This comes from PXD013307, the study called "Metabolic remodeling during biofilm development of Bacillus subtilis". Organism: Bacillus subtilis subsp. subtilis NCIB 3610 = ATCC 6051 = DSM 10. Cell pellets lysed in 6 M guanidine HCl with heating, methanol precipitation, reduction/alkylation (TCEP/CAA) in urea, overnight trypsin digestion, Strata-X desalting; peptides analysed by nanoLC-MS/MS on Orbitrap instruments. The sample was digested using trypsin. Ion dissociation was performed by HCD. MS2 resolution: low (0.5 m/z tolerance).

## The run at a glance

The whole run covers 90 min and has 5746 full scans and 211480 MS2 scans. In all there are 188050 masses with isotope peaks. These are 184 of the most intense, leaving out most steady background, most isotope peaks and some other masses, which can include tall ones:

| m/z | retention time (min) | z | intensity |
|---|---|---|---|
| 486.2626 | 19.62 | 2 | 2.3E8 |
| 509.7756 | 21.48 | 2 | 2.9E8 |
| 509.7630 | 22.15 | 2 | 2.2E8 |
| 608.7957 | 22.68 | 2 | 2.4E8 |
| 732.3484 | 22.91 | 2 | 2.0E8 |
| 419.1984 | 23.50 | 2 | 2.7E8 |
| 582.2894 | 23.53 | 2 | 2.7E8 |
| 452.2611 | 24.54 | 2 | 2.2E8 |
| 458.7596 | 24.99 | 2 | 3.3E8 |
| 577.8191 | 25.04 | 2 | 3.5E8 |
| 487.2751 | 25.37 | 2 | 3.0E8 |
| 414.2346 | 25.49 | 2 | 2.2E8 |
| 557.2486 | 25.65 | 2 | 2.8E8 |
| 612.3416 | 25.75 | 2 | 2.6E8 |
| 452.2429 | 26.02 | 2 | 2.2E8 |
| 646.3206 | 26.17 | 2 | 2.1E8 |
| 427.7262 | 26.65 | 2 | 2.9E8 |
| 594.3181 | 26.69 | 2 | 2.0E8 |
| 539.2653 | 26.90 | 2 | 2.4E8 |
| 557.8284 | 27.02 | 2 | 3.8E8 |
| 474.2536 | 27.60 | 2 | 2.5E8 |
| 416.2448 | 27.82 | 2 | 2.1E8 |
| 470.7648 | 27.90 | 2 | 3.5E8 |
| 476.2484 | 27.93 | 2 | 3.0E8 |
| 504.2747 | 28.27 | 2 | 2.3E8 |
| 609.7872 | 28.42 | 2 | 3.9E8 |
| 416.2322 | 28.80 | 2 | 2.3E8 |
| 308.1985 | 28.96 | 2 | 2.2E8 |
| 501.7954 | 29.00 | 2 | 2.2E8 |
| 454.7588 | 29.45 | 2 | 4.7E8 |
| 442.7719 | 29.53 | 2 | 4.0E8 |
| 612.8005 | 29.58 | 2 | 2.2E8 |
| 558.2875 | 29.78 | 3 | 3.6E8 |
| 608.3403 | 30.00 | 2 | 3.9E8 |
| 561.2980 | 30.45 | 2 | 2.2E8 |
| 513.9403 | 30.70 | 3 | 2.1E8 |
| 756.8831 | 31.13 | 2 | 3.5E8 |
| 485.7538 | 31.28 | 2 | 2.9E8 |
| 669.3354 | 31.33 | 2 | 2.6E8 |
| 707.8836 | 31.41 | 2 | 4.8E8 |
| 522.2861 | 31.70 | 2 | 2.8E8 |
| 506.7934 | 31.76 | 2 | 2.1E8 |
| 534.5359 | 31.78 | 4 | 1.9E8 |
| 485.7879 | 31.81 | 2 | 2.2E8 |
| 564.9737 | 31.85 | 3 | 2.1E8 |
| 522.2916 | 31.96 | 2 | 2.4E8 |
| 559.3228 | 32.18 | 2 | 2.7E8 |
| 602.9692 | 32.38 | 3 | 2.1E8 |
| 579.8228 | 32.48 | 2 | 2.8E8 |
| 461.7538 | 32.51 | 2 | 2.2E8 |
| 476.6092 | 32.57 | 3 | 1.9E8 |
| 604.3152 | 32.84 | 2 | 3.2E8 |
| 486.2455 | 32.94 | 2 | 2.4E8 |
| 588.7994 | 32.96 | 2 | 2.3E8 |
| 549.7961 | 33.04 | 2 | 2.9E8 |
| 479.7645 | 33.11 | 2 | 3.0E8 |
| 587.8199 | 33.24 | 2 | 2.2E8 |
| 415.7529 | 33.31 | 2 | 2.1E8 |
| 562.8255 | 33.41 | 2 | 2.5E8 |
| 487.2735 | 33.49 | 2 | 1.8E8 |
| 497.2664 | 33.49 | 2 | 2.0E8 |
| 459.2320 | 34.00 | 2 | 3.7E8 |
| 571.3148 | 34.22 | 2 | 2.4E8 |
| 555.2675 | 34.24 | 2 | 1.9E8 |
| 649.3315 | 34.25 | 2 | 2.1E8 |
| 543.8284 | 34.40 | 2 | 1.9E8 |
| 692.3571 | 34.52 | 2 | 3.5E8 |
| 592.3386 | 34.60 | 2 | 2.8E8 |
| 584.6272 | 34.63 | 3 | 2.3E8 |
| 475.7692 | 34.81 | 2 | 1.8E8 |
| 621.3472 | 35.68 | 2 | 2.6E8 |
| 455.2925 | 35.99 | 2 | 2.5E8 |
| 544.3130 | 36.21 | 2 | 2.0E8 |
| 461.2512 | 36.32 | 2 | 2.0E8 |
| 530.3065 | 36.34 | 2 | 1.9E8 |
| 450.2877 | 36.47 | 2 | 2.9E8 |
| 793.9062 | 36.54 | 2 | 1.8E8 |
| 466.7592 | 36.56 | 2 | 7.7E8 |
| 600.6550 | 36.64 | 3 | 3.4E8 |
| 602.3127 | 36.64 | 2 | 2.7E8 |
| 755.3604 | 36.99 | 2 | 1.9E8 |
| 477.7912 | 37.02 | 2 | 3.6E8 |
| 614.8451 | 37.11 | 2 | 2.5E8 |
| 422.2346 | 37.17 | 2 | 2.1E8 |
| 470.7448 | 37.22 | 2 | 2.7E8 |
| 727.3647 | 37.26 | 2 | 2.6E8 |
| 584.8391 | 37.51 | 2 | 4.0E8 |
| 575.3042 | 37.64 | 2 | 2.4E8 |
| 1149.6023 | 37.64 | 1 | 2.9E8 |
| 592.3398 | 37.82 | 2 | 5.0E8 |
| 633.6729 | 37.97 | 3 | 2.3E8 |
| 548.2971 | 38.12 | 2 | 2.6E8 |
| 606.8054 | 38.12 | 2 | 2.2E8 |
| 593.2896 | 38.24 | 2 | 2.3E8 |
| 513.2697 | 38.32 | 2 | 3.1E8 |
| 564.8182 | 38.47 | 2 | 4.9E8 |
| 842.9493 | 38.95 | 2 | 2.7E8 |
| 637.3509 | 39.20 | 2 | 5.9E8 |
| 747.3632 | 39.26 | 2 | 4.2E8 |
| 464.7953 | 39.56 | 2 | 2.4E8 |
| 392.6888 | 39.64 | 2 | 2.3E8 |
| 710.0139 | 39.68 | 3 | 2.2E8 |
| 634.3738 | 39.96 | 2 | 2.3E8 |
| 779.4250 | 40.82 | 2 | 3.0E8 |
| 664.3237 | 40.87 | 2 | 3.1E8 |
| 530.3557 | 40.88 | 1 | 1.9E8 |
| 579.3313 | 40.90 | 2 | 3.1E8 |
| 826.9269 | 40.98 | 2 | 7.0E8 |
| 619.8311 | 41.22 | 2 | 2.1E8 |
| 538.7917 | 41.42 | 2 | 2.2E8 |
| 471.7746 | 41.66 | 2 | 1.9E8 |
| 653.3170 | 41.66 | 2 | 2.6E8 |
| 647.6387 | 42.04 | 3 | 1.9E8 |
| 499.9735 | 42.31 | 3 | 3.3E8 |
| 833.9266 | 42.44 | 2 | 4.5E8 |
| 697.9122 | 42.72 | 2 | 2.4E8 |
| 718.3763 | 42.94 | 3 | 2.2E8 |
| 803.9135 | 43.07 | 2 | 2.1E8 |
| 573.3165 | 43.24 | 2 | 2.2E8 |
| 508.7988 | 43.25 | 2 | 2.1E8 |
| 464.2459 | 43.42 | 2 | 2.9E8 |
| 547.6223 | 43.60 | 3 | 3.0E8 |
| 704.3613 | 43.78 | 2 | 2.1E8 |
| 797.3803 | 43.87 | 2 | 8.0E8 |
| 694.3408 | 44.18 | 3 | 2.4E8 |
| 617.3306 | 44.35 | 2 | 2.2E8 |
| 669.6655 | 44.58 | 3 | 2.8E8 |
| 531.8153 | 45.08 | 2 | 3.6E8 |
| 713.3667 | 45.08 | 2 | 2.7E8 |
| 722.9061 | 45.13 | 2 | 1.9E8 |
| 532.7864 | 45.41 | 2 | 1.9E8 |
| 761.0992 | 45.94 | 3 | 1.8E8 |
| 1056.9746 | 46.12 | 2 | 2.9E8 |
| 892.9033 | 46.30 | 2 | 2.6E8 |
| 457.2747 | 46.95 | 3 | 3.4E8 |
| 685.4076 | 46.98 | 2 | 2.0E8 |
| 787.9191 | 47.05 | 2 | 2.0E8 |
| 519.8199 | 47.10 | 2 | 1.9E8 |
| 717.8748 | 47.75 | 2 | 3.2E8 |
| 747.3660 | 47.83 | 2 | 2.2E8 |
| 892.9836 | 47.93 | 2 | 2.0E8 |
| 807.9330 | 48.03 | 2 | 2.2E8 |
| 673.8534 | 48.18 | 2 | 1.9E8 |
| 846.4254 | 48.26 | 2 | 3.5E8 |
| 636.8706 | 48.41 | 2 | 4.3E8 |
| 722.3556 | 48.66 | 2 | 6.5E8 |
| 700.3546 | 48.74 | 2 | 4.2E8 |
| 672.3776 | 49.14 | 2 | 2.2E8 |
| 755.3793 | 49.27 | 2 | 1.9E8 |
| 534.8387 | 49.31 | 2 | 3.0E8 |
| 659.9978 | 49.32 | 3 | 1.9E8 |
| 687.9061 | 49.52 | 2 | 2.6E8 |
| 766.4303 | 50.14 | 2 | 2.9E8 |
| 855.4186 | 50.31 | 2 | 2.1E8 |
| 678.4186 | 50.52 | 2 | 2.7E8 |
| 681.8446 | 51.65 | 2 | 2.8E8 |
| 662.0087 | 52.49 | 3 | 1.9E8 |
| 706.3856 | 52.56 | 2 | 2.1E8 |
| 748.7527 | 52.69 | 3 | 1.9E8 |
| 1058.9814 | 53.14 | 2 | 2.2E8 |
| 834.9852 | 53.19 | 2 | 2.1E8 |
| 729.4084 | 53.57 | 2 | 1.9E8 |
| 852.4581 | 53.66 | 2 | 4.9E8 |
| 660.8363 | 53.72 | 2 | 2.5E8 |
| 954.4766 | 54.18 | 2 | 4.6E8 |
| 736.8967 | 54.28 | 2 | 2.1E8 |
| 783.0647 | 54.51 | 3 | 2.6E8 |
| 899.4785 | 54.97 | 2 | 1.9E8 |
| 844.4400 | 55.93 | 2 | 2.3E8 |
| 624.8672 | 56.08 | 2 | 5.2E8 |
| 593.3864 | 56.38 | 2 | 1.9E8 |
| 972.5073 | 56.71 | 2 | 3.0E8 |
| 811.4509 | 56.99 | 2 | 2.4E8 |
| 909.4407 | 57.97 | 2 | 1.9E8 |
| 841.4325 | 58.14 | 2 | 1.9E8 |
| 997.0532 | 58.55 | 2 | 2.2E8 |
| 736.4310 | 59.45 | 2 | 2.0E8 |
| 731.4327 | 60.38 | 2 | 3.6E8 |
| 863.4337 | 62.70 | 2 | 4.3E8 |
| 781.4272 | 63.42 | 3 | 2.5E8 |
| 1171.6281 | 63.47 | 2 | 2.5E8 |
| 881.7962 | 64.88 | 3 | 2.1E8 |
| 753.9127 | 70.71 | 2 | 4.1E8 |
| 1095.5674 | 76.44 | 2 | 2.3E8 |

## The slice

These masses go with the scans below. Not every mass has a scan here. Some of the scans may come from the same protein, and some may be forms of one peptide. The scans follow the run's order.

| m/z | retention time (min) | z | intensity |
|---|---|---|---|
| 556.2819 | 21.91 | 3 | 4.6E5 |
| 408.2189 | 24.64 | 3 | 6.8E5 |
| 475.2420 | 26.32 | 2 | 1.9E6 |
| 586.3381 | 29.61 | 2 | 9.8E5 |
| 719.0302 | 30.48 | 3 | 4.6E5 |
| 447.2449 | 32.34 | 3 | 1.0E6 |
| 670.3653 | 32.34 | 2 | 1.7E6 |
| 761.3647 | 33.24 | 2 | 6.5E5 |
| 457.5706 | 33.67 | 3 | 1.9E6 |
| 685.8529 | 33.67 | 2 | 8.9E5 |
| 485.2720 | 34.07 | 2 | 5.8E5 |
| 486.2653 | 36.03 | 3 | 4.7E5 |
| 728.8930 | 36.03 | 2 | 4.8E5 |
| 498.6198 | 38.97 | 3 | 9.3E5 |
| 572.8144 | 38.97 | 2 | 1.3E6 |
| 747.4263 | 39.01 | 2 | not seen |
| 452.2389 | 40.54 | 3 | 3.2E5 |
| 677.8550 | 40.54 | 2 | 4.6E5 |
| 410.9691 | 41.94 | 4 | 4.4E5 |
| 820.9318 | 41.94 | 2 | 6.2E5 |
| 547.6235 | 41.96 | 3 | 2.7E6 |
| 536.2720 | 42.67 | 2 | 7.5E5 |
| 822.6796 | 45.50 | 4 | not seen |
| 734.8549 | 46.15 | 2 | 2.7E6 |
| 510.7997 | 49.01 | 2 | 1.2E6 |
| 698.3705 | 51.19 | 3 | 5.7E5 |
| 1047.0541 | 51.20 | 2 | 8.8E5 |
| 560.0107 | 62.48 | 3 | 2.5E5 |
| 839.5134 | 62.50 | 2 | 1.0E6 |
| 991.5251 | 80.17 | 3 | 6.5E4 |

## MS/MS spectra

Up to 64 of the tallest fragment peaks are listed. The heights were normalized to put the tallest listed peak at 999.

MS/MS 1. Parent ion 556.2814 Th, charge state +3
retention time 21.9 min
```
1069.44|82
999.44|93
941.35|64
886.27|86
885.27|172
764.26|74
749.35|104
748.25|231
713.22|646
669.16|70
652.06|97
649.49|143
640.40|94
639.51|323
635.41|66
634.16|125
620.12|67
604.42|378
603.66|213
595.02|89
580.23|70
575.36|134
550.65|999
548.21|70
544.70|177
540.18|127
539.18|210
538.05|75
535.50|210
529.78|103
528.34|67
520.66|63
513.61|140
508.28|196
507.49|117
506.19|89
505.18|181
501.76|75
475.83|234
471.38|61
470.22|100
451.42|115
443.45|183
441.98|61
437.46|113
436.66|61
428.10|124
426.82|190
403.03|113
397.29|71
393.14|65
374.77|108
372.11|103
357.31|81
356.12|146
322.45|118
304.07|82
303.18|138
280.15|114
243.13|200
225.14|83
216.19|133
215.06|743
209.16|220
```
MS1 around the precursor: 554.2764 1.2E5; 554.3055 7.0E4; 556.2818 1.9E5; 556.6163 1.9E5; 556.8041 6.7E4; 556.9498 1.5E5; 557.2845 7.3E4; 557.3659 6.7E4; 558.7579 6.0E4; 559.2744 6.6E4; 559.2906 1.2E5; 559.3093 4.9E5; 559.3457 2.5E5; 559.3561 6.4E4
Best match: ELFAHAIHNESDRK (99%)
From: Putative sigma L-dependent transcriptional regulator YqiR (yqiR, P54529)
Ions assigned:
215.06: a_2
713.22: y_12^2
639.51: y_11^2
475.83: y_12^3
748.25: y_6
603.66: y_10^2
535.50: y_9^2
243.13: b_2
443.45: y_7^2
505.18: y_4
885.27: y_7
303.18: y_2
634.16: y_5
374.77: y_6^2
749.35: y_6 isotope
372.11: b_3-H2O
886.27: y_7 isotope
225.14: b_2-H2O
1069.44: y_9
764.26: b_7-H2O
580.23: b_5-H2O
669.16: b_6

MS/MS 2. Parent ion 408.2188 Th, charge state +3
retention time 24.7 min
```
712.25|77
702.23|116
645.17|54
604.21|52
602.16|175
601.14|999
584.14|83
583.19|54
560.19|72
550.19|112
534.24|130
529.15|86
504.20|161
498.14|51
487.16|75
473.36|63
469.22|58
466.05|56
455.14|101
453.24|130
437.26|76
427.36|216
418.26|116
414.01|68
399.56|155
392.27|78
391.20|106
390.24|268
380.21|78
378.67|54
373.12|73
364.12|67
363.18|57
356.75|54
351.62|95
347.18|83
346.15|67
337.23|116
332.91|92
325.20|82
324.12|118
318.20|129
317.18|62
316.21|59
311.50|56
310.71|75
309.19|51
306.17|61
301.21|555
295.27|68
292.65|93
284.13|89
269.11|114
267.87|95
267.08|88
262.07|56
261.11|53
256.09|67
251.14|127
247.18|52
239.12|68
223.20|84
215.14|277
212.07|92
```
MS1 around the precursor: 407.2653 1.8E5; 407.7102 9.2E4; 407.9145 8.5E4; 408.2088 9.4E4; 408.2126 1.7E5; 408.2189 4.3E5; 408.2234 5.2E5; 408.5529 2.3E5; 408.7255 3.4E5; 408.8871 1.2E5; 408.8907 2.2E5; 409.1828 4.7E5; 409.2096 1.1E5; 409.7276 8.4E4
Best match: no confident match

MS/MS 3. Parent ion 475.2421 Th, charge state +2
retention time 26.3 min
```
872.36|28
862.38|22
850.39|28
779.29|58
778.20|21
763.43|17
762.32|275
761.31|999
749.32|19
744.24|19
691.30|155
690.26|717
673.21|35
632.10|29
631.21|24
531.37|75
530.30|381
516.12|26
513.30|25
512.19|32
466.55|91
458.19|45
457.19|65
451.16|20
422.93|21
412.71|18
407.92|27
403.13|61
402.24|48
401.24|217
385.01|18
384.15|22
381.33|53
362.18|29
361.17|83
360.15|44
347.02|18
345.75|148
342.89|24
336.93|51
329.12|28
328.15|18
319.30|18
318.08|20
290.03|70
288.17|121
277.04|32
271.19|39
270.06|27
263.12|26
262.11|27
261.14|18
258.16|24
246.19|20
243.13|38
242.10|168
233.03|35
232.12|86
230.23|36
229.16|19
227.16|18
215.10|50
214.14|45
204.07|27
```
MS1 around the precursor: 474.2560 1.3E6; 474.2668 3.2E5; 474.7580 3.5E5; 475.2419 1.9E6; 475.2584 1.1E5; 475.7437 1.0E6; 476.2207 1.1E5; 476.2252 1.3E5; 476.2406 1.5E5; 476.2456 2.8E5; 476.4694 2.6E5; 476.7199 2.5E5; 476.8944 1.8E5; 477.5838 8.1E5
Best match: STAC(+57.02)ELIR (98%)
From: N-acetyl-alpha-D-glucosaminyl L-malate synthase (bshA, P42982)
Ions assigned:
761.31: y_6
690.26: y_5
530.30: y_4
762.32: y_6 isotope
401.24: y_3
242.10: b_3-H2O
691.30: y_5 isotope
345.75: y_5^2
288.17: y_2
232.12: a_3
531.37: y_4 isotope
271.19: y_2-NH3
512.19: y_4-H2O
862.38: y_7

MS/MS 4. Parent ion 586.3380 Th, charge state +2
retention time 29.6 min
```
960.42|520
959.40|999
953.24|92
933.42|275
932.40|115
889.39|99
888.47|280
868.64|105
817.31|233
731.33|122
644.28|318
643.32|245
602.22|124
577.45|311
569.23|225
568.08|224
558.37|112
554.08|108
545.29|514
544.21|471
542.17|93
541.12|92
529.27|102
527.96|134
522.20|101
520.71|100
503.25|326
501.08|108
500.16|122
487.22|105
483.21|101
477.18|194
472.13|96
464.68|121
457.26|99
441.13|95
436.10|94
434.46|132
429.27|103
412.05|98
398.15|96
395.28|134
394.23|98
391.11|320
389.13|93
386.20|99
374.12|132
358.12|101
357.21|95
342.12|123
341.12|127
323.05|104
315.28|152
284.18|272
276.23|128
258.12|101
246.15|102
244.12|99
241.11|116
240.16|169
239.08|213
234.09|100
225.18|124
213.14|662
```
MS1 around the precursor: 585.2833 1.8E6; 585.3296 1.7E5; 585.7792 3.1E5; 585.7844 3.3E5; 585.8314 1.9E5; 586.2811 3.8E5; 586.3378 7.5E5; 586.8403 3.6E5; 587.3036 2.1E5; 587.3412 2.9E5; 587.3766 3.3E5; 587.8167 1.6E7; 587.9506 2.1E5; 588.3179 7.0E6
Best match: VIAATNVNIEK (99%)
From: Putative sigma L-dependent transcriptional regulator YqiR (yqiR, P54529)
Ions assigned:
959.40: y_9
213.14: b_2
960.42: y_9 isotope
503.25: y_4
577.45: p-H2O^2
888.47: y_8
284.18: b_3
817.31: y_7
276.23: y_2
602.22: y_5
258.12: y_2-H2O
889.39: y_8 isotope
389.13: y_3

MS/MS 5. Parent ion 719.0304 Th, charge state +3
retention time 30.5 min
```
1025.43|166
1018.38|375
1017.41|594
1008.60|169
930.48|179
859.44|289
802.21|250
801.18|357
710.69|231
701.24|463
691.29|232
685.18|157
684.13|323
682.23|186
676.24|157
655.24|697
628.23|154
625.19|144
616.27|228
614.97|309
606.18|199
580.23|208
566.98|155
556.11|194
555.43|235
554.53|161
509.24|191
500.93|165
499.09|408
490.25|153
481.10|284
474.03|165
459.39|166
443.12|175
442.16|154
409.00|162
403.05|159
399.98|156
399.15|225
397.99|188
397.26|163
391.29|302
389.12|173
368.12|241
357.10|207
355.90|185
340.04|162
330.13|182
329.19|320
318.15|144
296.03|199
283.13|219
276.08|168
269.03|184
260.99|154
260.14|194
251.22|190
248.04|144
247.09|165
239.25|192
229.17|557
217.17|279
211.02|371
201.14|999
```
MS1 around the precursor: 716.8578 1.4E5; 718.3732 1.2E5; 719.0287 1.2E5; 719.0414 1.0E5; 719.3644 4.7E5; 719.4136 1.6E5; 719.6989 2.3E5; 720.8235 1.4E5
Best match: EVIGKPANTDISEGESMHLK (90%)
From: Putative sigma L-dependent transcriptional regulator YqiR (yqiR, P54529)
Ions assigned:
201.14: a_2
1017.41: y_9
229.17: b_2
1018.38: y_9 isotope
211.02: b_2-H2O
801.18: y_7
399.15: b_4
260.14: y_2
509.24: b_5-H2O or y_9^2
930.48: y_8
1025.43: b_10
397.26: y_3
676.24: y_19^3

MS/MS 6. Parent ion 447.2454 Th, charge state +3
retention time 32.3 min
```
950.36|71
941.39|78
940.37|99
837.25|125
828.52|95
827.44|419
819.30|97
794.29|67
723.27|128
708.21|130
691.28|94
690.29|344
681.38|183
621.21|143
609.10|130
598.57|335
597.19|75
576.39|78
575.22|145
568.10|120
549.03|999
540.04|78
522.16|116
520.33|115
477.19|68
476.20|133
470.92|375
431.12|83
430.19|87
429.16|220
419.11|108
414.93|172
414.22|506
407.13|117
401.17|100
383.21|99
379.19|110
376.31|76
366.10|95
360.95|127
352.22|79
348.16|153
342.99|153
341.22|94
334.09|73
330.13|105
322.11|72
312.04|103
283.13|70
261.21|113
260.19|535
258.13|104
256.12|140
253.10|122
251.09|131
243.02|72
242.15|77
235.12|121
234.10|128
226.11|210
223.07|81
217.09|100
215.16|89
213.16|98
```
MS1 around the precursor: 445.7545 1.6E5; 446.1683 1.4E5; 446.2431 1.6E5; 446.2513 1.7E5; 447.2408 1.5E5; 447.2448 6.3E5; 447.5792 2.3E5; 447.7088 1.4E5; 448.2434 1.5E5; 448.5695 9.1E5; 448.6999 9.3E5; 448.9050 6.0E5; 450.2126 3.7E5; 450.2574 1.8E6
Best match: GSVGVIHDVSEIK (99%)
From: Putative sigma L-dependent transcriptional regulator YqiR (yqiR, P54529)
Ions assigned:
549.03: y_10^2
260.19: y_2
414.22: y_7^2
827.44: y_7
470.92: y_8^2
690.29: y_6
598.57: y_11^2
226.11: b_3-H2O
575.22: y_5
476.20: y_4 or b_10^2
520.33: y_9^2
940.37: y_8
383.21: b_8^2
828.52: y_7 isotope
691.28: y_6 isotope
242.15: y_2-H2O
597.19: b_12^2
283.13: b_4-H2O

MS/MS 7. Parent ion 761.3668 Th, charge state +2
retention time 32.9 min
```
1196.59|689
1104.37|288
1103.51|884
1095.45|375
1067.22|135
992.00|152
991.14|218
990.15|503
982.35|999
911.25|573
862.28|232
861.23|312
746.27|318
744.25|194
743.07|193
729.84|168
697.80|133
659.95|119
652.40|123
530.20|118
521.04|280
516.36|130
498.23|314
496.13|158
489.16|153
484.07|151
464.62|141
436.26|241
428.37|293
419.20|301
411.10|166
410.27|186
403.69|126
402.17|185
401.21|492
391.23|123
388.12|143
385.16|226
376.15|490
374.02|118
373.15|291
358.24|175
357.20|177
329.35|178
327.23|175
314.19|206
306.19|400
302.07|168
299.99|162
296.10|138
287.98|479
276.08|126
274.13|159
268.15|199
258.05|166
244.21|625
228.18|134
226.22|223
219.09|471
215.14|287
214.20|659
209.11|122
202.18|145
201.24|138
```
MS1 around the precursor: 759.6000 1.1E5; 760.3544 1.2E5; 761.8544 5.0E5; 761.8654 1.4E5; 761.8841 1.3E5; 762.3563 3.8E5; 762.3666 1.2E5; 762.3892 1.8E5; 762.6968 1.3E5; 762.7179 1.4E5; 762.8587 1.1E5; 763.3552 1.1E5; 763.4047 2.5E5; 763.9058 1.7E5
Best match: AM(+15.99)SILEDEQLSNR (99%)
From: N-acetyl-alpha-D-glucosaminyl L-malate synthase (bshA, P42982)
Ions assigned:
1103.51: y_9
990.15: y_8
401.21: b_4-H2O
376.15: y_3
287.98: b_3-H2O
219.09: b_2
306.19: b_3
746.27: y_6
861.23: y_7
419.20: b_4
1104.37: y_9 isotope
991.14: y_8 isotope
402.17: b_4-H2O isotope
489.16: y_4
391.23: a_4
652.40: y_11^2

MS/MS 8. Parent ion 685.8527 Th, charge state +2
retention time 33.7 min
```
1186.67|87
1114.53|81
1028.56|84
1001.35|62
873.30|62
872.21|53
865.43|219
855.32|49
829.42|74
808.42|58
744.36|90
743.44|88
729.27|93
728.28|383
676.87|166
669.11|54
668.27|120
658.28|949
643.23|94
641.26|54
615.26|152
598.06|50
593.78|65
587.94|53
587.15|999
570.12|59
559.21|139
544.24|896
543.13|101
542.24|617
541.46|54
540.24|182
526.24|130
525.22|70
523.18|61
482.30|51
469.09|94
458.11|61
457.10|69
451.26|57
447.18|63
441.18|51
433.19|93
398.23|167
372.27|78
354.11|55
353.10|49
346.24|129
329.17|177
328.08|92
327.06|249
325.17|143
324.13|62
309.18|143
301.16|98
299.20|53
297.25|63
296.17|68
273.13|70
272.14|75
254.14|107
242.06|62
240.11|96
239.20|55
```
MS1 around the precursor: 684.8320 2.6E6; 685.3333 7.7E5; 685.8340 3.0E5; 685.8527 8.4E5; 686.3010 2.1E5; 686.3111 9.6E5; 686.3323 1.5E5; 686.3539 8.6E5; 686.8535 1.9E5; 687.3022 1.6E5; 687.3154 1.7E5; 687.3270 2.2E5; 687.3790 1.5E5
Best match: ALSAYHWPGNVR (99%)
From: Putative sigma L-dependent transcriptional regulator YqiR (yqiR, P54529)
Ions assigned:
542.24: y_5
728.28: y_6
865.43: y_7
676.87: p-H2O^2
615.26: a_6
325.17: b_4-H2O
254.14: b_3-H2O
543.13: y_5 isotope
643.23: b_6
433.19: y_7^2
729.27: y_6 isotope
1186.67: y_10
1028.56: y_8
272.14: b_3
829.42: b_7
525.22: y_5-NH3
593.78: y_10^2

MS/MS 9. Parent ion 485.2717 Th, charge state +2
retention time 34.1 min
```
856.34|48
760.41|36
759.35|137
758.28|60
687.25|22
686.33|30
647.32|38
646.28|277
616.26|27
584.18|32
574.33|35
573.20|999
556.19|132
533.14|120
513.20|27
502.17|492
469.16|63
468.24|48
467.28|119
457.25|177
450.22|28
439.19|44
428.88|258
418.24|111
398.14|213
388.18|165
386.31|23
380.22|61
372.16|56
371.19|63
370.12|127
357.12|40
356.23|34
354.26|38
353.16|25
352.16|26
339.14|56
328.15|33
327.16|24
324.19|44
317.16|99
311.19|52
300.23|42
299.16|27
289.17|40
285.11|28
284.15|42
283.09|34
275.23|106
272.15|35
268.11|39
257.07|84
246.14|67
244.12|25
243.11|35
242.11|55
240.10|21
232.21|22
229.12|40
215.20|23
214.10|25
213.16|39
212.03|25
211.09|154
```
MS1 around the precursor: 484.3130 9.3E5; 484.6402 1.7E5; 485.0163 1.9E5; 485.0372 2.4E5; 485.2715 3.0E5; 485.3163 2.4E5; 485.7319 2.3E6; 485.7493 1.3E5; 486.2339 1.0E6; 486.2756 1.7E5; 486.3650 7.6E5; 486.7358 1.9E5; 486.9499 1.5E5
Best match: LPIIDEGGR (99%)
From: Putative sigma L-dependent transcriptional regulator YqiR (yqiR, P54529)
Ions assigned:
646.28: y_6
428.88: y_8^2
211.09: b_2
759.35: y_7
533.14: y_5
418.24: y_4
856.34: y_8
324.19: b_3
289.17: y_3
647.32: y_6 isotope
760.41: y_7 isotope
232.21: y_2

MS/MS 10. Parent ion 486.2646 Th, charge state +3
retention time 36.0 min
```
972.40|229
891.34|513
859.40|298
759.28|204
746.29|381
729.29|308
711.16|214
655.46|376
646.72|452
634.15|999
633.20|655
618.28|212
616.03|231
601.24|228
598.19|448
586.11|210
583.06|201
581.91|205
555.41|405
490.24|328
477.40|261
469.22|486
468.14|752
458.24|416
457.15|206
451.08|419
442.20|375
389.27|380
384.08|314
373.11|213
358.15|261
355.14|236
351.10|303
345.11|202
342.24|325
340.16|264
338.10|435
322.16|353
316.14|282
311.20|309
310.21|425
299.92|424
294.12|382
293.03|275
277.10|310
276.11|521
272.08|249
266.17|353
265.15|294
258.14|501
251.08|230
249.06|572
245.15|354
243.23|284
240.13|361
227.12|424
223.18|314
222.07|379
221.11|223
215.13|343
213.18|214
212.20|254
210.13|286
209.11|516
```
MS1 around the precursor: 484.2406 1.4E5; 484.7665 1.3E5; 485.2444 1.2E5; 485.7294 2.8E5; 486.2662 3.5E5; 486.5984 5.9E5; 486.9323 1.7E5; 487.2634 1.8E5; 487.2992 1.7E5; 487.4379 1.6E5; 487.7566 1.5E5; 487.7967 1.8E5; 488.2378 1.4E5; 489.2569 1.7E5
Best match: FEAHLIQQTLEK (99%)
From: Putative sigma L-dependent transcriptional regulator YqiR (yqiR, P54529)
Ions assigned:
249.06: a_2
276.11: y_2
598.19: b_5
555.41: y_9^2
746.29: y_6
389.27: y_3
655.46: y_11^2
490.24: y_4
859.40: y_7
243.23: b_4^2
972.40: y_8
601.24: y_5-NH3
711.16: b_6
618.28: y_5
457.15: a_4

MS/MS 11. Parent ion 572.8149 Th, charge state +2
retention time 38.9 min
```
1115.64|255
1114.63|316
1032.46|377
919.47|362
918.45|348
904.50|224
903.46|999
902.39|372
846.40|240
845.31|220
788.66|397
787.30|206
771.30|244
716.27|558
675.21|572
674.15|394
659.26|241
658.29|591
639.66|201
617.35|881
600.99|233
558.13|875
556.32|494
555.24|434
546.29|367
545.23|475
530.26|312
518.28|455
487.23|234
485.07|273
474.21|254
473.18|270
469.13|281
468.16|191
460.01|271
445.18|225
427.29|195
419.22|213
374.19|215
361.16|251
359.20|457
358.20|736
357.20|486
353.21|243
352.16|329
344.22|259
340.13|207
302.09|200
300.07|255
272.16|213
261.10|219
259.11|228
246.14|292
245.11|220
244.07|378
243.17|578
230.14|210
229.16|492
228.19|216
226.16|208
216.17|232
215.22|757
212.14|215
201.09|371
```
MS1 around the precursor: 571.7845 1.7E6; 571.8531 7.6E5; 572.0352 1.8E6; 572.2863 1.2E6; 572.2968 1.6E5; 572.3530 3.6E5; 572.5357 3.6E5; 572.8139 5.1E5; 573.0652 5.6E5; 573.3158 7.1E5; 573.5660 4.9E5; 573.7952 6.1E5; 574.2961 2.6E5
Best match: LEDIEALSVR (90%)
From: Putative sigma L-dependent transcriptional regulator YqiR (yqiR, P54529)
Ions assigned:
215.22: a_2
358.20: b_3
243.17: b_2
545.23: y_5
674.15: y_6
902.39: y_8
361.16: y_3
340.13: b_3-H2O
787.30: y_7

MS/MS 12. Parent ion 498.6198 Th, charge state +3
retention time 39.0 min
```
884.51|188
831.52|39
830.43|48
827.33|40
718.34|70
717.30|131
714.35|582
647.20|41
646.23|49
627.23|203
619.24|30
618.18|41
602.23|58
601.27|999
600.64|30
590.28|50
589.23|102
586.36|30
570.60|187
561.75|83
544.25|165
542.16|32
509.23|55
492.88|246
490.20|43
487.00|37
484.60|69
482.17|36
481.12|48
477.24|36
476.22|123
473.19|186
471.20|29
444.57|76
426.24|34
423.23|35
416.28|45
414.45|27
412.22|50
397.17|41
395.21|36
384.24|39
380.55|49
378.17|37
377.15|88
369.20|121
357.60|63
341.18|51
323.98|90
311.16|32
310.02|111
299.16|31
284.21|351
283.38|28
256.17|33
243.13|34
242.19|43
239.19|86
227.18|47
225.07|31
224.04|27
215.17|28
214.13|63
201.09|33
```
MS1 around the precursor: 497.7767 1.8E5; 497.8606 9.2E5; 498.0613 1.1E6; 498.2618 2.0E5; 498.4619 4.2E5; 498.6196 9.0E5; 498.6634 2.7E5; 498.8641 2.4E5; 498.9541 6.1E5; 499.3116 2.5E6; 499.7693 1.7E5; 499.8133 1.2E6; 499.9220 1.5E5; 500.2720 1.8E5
Best match: QLLGDHLQIVTTR (99%)
From: Putative sigma L-dependent transcriptional regulator YqiR (yqiR, P54529)
Ions assigned:
601.27: b_11-H2O^2 or b_11-NH3^2
492.88: p-H2O^3
627.23: y_11^2
570.60: y_10^2
717.30: y_6
476.22: y_4
589.23: y_5
323.98: b_6-H2O^2 or b_6-NH3^2
377.15: y_3
561.75: y_10-NH3^2 or y_10-H2O^2
718.34: y_6 isotope
214.13: a_2
509.23: b_5-H2O
590.28: y_5 isotope
412.22: b_4
830.43: y_7
242.19: b_2
477.24: y_4 isotope
224.04: b_2-H2O

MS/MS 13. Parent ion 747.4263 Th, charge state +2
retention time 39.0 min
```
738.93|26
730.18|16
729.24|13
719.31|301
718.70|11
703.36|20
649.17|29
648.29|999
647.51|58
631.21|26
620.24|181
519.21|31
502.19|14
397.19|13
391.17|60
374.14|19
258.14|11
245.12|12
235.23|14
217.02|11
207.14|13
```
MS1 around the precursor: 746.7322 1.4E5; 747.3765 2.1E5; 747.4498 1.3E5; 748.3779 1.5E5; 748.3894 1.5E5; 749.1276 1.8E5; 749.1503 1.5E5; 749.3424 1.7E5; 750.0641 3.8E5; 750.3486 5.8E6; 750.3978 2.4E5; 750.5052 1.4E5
Best match: QLLGDHLQIVTTR (60%); else something unlisted (40%)
From: Putative sigma L-dependent transcriptional regulator YqiR (yqiR, P54529), if the peptide is right
Ions assigned:
647.51: b_6-NH3

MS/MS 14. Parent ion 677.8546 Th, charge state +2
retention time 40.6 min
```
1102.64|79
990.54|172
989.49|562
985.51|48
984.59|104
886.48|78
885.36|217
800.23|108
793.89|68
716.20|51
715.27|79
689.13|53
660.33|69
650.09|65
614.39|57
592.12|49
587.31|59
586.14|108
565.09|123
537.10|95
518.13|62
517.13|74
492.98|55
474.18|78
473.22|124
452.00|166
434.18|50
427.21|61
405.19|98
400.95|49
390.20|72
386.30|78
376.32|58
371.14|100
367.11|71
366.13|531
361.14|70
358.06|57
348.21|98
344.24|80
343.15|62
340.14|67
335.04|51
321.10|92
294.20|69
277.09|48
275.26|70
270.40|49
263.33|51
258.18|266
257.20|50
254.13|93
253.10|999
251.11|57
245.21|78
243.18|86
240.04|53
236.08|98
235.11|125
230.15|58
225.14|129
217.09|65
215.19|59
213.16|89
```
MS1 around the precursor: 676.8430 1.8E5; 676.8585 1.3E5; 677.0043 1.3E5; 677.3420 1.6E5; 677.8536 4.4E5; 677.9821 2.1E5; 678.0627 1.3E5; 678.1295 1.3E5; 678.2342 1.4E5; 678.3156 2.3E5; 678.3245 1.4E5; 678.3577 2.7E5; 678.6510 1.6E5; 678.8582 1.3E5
Best match: DHLPVFELEQK (99%)
From: Putative sigma L-dependent transcriptional regulator YqiR (yqiR, P54529)
Ions assigned:
253.10: b_2
989.49: y_8
366.13: b_3
258.18: y_2-NH3
990.54: y_8 isotope
225.14: a_2
235.11: b_2-H2O
348.21: b_3-H2O
1102.64: y_9
386.30: y_3-H2O
517.13: y_4
367.11: b_3 isotope
275.26: y_2
257.20: y_2-H2O

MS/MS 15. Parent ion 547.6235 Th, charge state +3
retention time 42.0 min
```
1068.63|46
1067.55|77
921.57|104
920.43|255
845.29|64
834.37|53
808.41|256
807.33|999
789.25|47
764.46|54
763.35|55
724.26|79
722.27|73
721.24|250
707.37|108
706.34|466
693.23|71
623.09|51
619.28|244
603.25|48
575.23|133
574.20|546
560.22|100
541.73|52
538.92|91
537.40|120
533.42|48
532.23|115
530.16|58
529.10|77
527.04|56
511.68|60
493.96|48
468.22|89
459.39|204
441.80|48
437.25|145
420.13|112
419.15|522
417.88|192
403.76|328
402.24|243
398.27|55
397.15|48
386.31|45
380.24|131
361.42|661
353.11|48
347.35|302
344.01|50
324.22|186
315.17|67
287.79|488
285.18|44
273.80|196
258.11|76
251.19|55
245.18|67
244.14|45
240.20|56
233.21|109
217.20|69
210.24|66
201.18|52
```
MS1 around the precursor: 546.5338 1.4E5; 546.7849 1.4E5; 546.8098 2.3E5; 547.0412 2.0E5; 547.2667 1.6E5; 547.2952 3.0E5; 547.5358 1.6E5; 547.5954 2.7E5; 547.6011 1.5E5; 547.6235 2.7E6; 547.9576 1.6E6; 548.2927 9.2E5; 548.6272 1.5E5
Best match: GHEIHFITSSIPFR (99%)
From: N-acetyl-alpha-D-glucosaminyl L-malate synthase (bshA, P42982)
Ions assigned:
807.33: y_7
361.42: b_6^2
574.20: b_5
419.15: y_3
287.79: b_5^2
706.34: y_6
808.41: y_7 isotope
920.43: y_8
721.24: b_6
619.28: y_5
459.39: b_8-H2O^2
417.88: b_7^2
437.25: b_4
575.23: b_5 isotope
532.23: y_4
420.13: y_3 isotope
707.37: y_6 isotope
921.57: y_8 isotope
468.22: b_8^2
1067.55: y_9
722.27: b_6 isotope
693.23: a_6
511.68: b_9^2
834.37: b_7
533.42: y_4 isotope
1068.63: y_9 isotope

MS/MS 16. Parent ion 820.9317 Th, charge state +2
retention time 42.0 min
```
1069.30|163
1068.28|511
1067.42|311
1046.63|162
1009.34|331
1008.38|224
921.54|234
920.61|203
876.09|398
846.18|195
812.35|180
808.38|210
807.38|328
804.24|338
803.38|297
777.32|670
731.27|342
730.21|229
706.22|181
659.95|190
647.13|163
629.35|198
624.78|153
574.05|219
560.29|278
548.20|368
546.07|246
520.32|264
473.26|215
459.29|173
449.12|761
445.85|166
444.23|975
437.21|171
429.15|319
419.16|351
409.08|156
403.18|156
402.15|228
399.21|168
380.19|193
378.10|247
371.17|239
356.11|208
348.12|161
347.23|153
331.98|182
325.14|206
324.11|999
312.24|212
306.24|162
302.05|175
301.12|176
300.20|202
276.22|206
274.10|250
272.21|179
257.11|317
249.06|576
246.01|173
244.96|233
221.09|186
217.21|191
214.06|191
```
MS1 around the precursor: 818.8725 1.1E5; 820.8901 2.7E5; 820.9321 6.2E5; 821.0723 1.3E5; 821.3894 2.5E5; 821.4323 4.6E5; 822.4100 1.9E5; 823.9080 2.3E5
Same neutral mass as scan 15, at another charge and at about the same time. Shared peaks include that scan's b_4, b_5, y_3, y_6, y_7, y_8 and y_9.
Best match: GHEIHFITSSIPFR (98%)
From: N-acetyl-alpha-D-glucosaminyl L-malate synthase (bshA, P42982)
Ions assigned:
324.11: b_3
419.16: y_3
807.38: y_7
1067.42: y_9
402.15: y_3-NH3
574.05: b_5
808.38: y_7 isotope
920.61: y_8
706.22: y_6
437.21: b_4
409.08: a_4

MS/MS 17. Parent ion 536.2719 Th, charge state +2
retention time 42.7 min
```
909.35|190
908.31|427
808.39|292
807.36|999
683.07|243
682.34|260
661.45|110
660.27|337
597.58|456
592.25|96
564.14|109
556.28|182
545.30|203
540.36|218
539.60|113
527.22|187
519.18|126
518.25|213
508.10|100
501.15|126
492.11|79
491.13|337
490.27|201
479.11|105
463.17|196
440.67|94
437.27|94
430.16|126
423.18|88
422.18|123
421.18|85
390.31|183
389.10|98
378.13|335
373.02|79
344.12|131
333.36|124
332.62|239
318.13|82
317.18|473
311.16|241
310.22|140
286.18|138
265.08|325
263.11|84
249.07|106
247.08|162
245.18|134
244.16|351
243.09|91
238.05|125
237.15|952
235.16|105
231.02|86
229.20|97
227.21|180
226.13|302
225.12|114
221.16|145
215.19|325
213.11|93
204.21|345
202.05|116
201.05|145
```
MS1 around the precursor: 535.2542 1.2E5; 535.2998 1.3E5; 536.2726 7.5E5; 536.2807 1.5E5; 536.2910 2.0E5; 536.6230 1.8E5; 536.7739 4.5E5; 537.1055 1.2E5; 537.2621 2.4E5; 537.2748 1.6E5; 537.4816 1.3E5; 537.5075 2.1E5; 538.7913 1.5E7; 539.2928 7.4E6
Best match: YTFDDIIGK (99%)
From: Putative sigma L-dependent transcriptional regulator YqiR (yqiR, P54529)
Ions assigned:
807.36: y_7
237.15: a_2
317.18: y_3
908.31: y_8
204.21: y_2
660.27: y_6
265.08: b_2
808.39: y_7 isotope
545.30: y_5
909.35: y_8 isotope
247.08: b_2-H2O
430.16: y_4
661.45: y_6 isotope

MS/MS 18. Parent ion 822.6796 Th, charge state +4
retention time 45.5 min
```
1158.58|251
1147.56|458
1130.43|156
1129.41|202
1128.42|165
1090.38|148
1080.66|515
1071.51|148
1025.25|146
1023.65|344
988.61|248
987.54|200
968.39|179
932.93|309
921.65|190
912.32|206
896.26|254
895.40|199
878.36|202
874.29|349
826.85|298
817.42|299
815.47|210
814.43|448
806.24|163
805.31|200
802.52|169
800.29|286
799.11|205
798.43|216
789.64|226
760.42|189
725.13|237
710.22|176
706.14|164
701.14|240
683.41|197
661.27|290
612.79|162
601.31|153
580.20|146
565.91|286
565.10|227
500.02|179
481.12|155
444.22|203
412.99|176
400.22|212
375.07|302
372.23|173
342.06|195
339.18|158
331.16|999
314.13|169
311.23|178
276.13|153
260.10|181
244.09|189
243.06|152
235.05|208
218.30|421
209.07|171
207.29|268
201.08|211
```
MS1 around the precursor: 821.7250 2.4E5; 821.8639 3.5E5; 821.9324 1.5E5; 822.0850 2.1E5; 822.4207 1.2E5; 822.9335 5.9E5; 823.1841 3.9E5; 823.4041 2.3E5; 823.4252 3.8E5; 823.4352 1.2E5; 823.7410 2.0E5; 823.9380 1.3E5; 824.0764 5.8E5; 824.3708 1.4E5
Best match: IAEVAERENLDIIHAHYALPHAVC(+57.02)AYLAK (99%)
From: N-acetyl-alpha-D-glucosaminyl L-malate synthase (bshA, P42982)
Ions assigned:
331.16: y_3
218.30: y_2
1023.65: b_18^2
725.13: y_6
565.10: y_5
878.36: y_8-NH3
1129.41: y_10
895.40: y_8
683.41: y_18^3
968.39: y_17^2
314.13: b_3 or y_3-NH3
802.52: b_14^2
1128.42: b_20^2
1130.43: y_10 isotope

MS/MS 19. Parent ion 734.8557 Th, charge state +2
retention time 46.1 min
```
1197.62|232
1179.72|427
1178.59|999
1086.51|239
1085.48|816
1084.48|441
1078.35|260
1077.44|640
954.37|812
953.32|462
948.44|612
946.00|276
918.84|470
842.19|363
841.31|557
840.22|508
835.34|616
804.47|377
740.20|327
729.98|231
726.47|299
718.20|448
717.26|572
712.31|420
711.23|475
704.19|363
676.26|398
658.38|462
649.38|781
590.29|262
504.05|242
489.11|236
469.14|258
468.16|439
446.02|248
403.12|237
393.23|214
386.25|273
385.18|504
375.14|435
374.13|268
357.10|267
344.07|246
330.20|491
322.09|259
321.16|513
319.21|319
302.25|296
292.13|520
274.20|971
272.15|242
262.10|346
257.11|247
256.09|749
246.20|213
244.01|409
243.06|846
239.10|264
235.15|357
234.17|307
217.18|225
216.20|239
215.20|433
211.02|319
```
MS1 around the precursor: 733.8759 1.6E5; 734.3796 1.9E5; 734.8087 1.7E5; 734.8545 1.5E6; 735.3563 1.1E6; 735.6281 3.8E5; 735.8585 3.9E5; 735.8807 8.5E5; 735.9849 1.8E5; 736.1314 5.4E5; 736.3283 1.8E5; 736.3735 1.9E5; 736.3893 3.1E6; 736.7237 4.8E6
Best match: AAIEMLENEFSSK (99%)
From: N-acetyl-alpha-D-glucosaminyl L-malate synthase (bshA, P42982)
Ions assigned:
256.09: b_3
321.16: y_3
840.22: y_7
385.18: b_4
711.23: y_6
953.32: y_8
1084.48: y_9
468.16: y_4
234.17: y_2
357.10: a_4

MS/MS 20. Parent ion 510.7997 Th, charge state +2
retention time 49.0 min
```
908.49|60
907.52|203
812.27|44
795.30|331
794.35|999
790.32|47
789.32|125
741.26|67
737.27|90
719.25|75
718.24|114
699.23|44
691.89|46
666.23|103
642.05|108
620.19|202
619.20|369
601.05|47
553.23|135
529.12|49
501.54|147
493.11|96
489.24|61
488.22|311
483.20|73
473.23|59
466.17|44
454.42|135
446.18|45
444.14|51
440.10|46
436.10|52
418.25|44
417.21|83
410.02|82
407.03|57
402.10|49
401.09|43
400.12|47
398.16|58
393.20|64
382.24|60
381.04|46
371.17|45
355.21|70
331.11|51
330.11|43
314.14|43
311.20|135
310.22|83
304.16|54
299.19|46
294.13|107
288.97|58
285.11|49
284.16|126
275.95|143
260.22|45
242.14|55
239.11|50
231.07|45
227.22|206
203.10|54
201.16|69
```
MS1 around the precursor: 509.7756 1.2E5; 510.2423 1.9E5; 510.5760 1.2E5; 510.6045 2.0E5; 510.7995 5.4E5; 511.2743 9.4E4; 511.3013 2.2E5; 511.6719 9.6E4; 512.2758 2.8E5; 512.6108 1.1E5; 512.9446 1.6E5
Best match: LLGALC(+57.02)VFK (99%)
From: Putative sigma L-dependent transcriptional regulator YqiR (yqiR, P54529)
Ions assigned:
794.35: y_7
795.30: y_7 isotope
227.22: b_2
907.52: y_8
454.42: y_8^2
553.23: y_4
284.16: b_3
294.13: y_2
666.23: y_5
737.27: y_6
355.21: b_4
393.20: y_3
908.49: y_8 isotope

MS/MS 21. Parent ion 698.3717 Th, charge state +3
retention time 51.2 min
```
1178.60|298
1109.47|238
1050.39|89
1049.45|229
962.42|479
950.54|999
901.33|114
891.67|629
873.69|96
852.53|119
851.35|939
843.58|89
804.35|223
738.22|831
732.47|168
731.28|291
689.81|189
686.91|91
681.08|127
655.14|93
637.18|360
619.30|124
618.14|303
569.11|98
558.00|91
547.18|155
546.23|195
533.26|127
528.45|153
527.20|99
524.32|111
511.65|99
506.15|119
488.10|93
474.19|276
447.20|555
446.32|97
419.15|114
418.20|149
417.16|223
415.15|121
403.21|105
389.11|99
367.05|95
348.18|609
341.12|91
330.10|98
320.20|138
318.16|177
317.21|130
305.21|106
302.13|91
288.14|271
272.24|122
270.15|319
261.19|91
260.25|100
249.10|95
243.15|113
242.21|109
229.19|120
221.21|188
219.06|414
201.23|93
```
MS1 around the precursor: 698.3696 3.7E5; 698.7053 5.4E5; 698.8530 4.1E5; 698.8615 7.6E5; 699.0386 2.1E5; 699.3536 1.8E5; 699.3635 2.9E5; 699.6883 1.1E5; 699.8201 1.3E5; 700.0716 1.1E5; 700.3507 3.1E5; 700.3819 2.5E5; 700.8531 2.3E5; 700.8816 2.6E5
Best match: IGITC(+57.02)YPSVGGSGIIATELGK (90%)
From: N-acetyl-alpha-D-glucosaminyl L-malate synthase (bshA, P42982)
Ions assigned:
738.22: b_15^2
962.42: y_19^2
618.14: y_6
731.28: y_7
732.47: y_7 isotope
317.21: y_3
619.30: y_6 isotope
901.33: y_9
527.20: b_5-H2O
446.32: y_4
367.05: b_4-H2O

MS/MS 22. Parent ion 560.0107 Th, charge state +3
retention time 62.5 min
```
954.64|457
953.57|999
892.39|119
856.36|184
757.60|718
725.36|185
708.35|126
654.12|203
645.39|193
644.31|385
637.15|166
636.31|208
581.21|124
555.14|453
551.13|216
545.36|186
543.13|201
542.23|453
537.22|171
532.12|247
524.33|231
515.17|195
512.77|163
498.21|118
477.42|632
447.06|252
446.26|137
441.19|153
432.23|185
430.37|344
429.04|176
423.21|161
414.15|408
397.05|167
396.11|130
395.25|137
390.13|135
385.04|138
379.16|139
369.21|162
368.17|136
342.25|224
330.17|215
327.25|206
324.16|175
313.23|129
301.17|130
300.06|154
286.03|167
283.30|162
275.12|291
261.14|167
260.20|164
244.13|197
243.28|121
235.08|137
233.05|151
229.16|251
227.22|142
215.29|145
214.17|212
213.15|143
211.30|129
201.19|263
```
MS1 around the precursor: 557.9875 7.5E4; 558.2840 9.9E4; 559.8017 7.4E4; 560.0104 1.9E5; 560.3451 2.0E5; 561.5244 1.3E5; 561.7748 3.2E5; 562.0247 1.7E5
Best match: EVIVNVAPVIVDGILK (99%)
From: Putative sigma L-dependent transcriptional regulator YqiR (yqiR, P54529)
Ions assigned:
953.57: y_9
757.60: y_7
477.42: y_9^2
954.64: y_9 isotope
555.14: b_5
644.31: y_6
430.37: y_4
201.19: a_2
229.16: b_2
342.25: b_3
636.31: b_6-H2O
645.39: y_6 isotope
545.36: y_5
725.36: b_7 or y_14^2
429.04: y_8^2
324.16: b_3-H2O
537.22: b_5-H2O
260.20: y_2
512.77: y_10^2
423.21: b_4-H2O
441.19: b_4
708.35: b_7-NH3

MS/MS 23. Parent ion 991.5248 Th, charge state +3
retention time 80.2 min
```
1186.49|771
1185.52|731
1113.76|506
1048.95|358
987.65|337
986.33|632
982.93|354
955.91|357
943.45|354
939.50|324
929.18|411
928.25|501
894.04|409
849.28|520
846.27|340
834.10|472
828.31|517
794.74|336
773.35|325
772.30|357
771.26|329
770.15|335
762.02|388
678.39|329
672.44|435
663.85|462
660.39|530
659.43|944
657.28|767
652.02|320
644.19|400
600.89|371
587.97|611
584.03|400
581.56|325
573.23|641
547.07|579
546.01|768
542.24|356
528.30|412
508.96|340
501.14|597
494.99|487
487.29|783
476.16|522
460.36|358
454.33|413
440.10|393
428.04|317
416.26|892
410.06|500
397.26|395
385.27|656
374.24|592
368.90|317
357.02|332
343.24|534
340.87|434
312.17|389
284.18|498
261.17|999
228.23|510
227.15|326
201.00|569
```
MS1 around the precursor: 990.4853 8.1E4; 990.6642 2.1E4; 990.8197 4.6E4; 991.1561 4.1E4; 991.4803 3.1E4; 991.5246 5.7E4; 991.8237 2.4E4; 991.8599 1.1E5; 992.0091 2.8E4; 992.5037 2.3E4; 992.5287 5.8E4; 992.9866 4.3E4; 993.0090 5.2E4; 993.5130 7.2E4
Best match: TMLEAIIQSSDEAISVVDENGIGLLINK (90%)
From: Putative sigma L-dependent transcriptional regulator YqiR (yqiR, P54529)
Ions assigned:
261.17: y_2
659.43: b_6
487.29: y_4
657.28: y_6
1185.52: y_11
374.24: y_3
660.39: b_6 isotope
828.31: y_16^2
772.30: b_7

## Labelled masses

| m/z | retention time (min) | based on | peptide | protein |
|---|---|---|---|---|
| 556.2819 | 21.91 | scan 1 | ELFAHAIHNESDRK | yqiR |
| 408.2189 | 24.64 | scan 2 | unlabelled | - |
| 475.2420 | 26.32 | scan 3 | STAC(+57.02)ELIR | bshA |
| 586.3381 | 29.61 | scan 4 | VIAATNVNIEK | yqiR |
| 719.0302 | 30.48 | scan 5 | EVIGKPANTDISEGESMHLK | yqiR |
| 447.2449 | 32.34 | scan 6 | GSVGVIHDVSEIK | yqiR |
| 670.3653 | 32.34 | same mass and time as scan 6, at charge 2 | GSVGVIHDVSEIK | yqiR |
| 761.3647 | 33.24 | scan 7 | AM(+15.99)SILEDEQLSNR | bshA |
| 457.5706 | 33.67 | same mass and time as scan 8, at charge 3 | ALSAYHWPGNVR | yqiR |
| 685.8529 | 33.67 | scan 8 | ALSAYHWPGNVR | yqiR |
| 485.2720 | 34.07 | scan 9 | LPIIDEGGR | yqiR |
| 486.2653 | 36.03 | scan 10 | FEAHLIQQTLEK | yqiR |
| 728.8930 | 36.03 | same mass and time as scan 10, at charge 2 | FEAHLIQQTLEK | yqiR |
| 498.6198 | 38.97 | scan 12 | QLLGDHLQIVTTR | yqiR |
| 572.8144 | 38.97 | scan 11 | LEDIEALSVR | yqiR |
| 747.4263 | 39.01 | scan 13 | QLLGDHLQIVTTR (uncertain) | yqiR, if the peptide is right |
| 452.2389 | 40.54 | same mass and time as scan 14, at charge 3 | DHLPVFELEQK | yqiR |
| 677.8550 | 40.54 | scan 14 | DHLPVFELEQK | yqiR |
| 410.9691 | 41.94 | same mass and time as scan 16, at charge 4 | GHEIHFITSSIPFR | bshA |
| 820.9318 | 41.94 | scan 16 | GHEIHFITSSIPFR | bshA |
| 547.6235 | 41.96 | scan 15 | GHEIHFITSSIPFR | bshA |
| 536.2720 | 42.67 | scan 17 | YTFDDIIGK | yqiR |
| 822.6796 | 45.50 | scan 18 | IAEVAERENLDIIHAHYALPHAVC(+57.02)AYLAK | bshA |
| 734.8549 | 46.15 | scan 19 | AAIEMLENEFSSK | bshA |
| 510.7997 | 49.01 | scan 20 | LLGALC(+57.02)VFK | yqiR |
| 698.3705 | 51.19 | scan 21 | IGITC(+57.02)YPSVGGSGIIATELGK | bshA |
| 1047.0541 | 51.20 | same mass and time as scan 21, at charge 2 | IGITC(+57.02)YPSVGGSGIIATELGK | bshA |
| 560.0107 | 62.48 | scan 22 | EVIVNVAPVIVDGILK | yqiR |
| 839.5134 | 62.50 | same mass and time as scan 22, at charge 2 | EVIVNVAPVIVDGILK | yqiR |
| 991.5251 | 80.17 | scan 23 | TMLEAIIQSSDEAISVVDENGIGLLINK | yqiR |

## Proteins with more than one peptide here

- Scans 1, 4, 5, 6, 8, 9, 10, 11, 12, 14, 17, 20, 22 and 23: 14 peptides of Putative sigma L-dependent transcriptional regulator YqiR (yqiR, P54529). These scans cover residues 186-216, 236-263, 275-294, 315-343, 363-371, 403-416, 505-515, 544-553, 576-587, 610-620 and 647-658 of its 692 residues. Scan 13 may belong here too.
- Scans 3, 7, 15, 16, 18, 19 and 21: 6 peptides of N-acetyl-alpha-D-glucosaminyl L-malate synthase (bshA, P42982). These scans cover residues 6-26, 32-45, 79-107, 242-249, 332-344 and 348-360 of its 377 residues.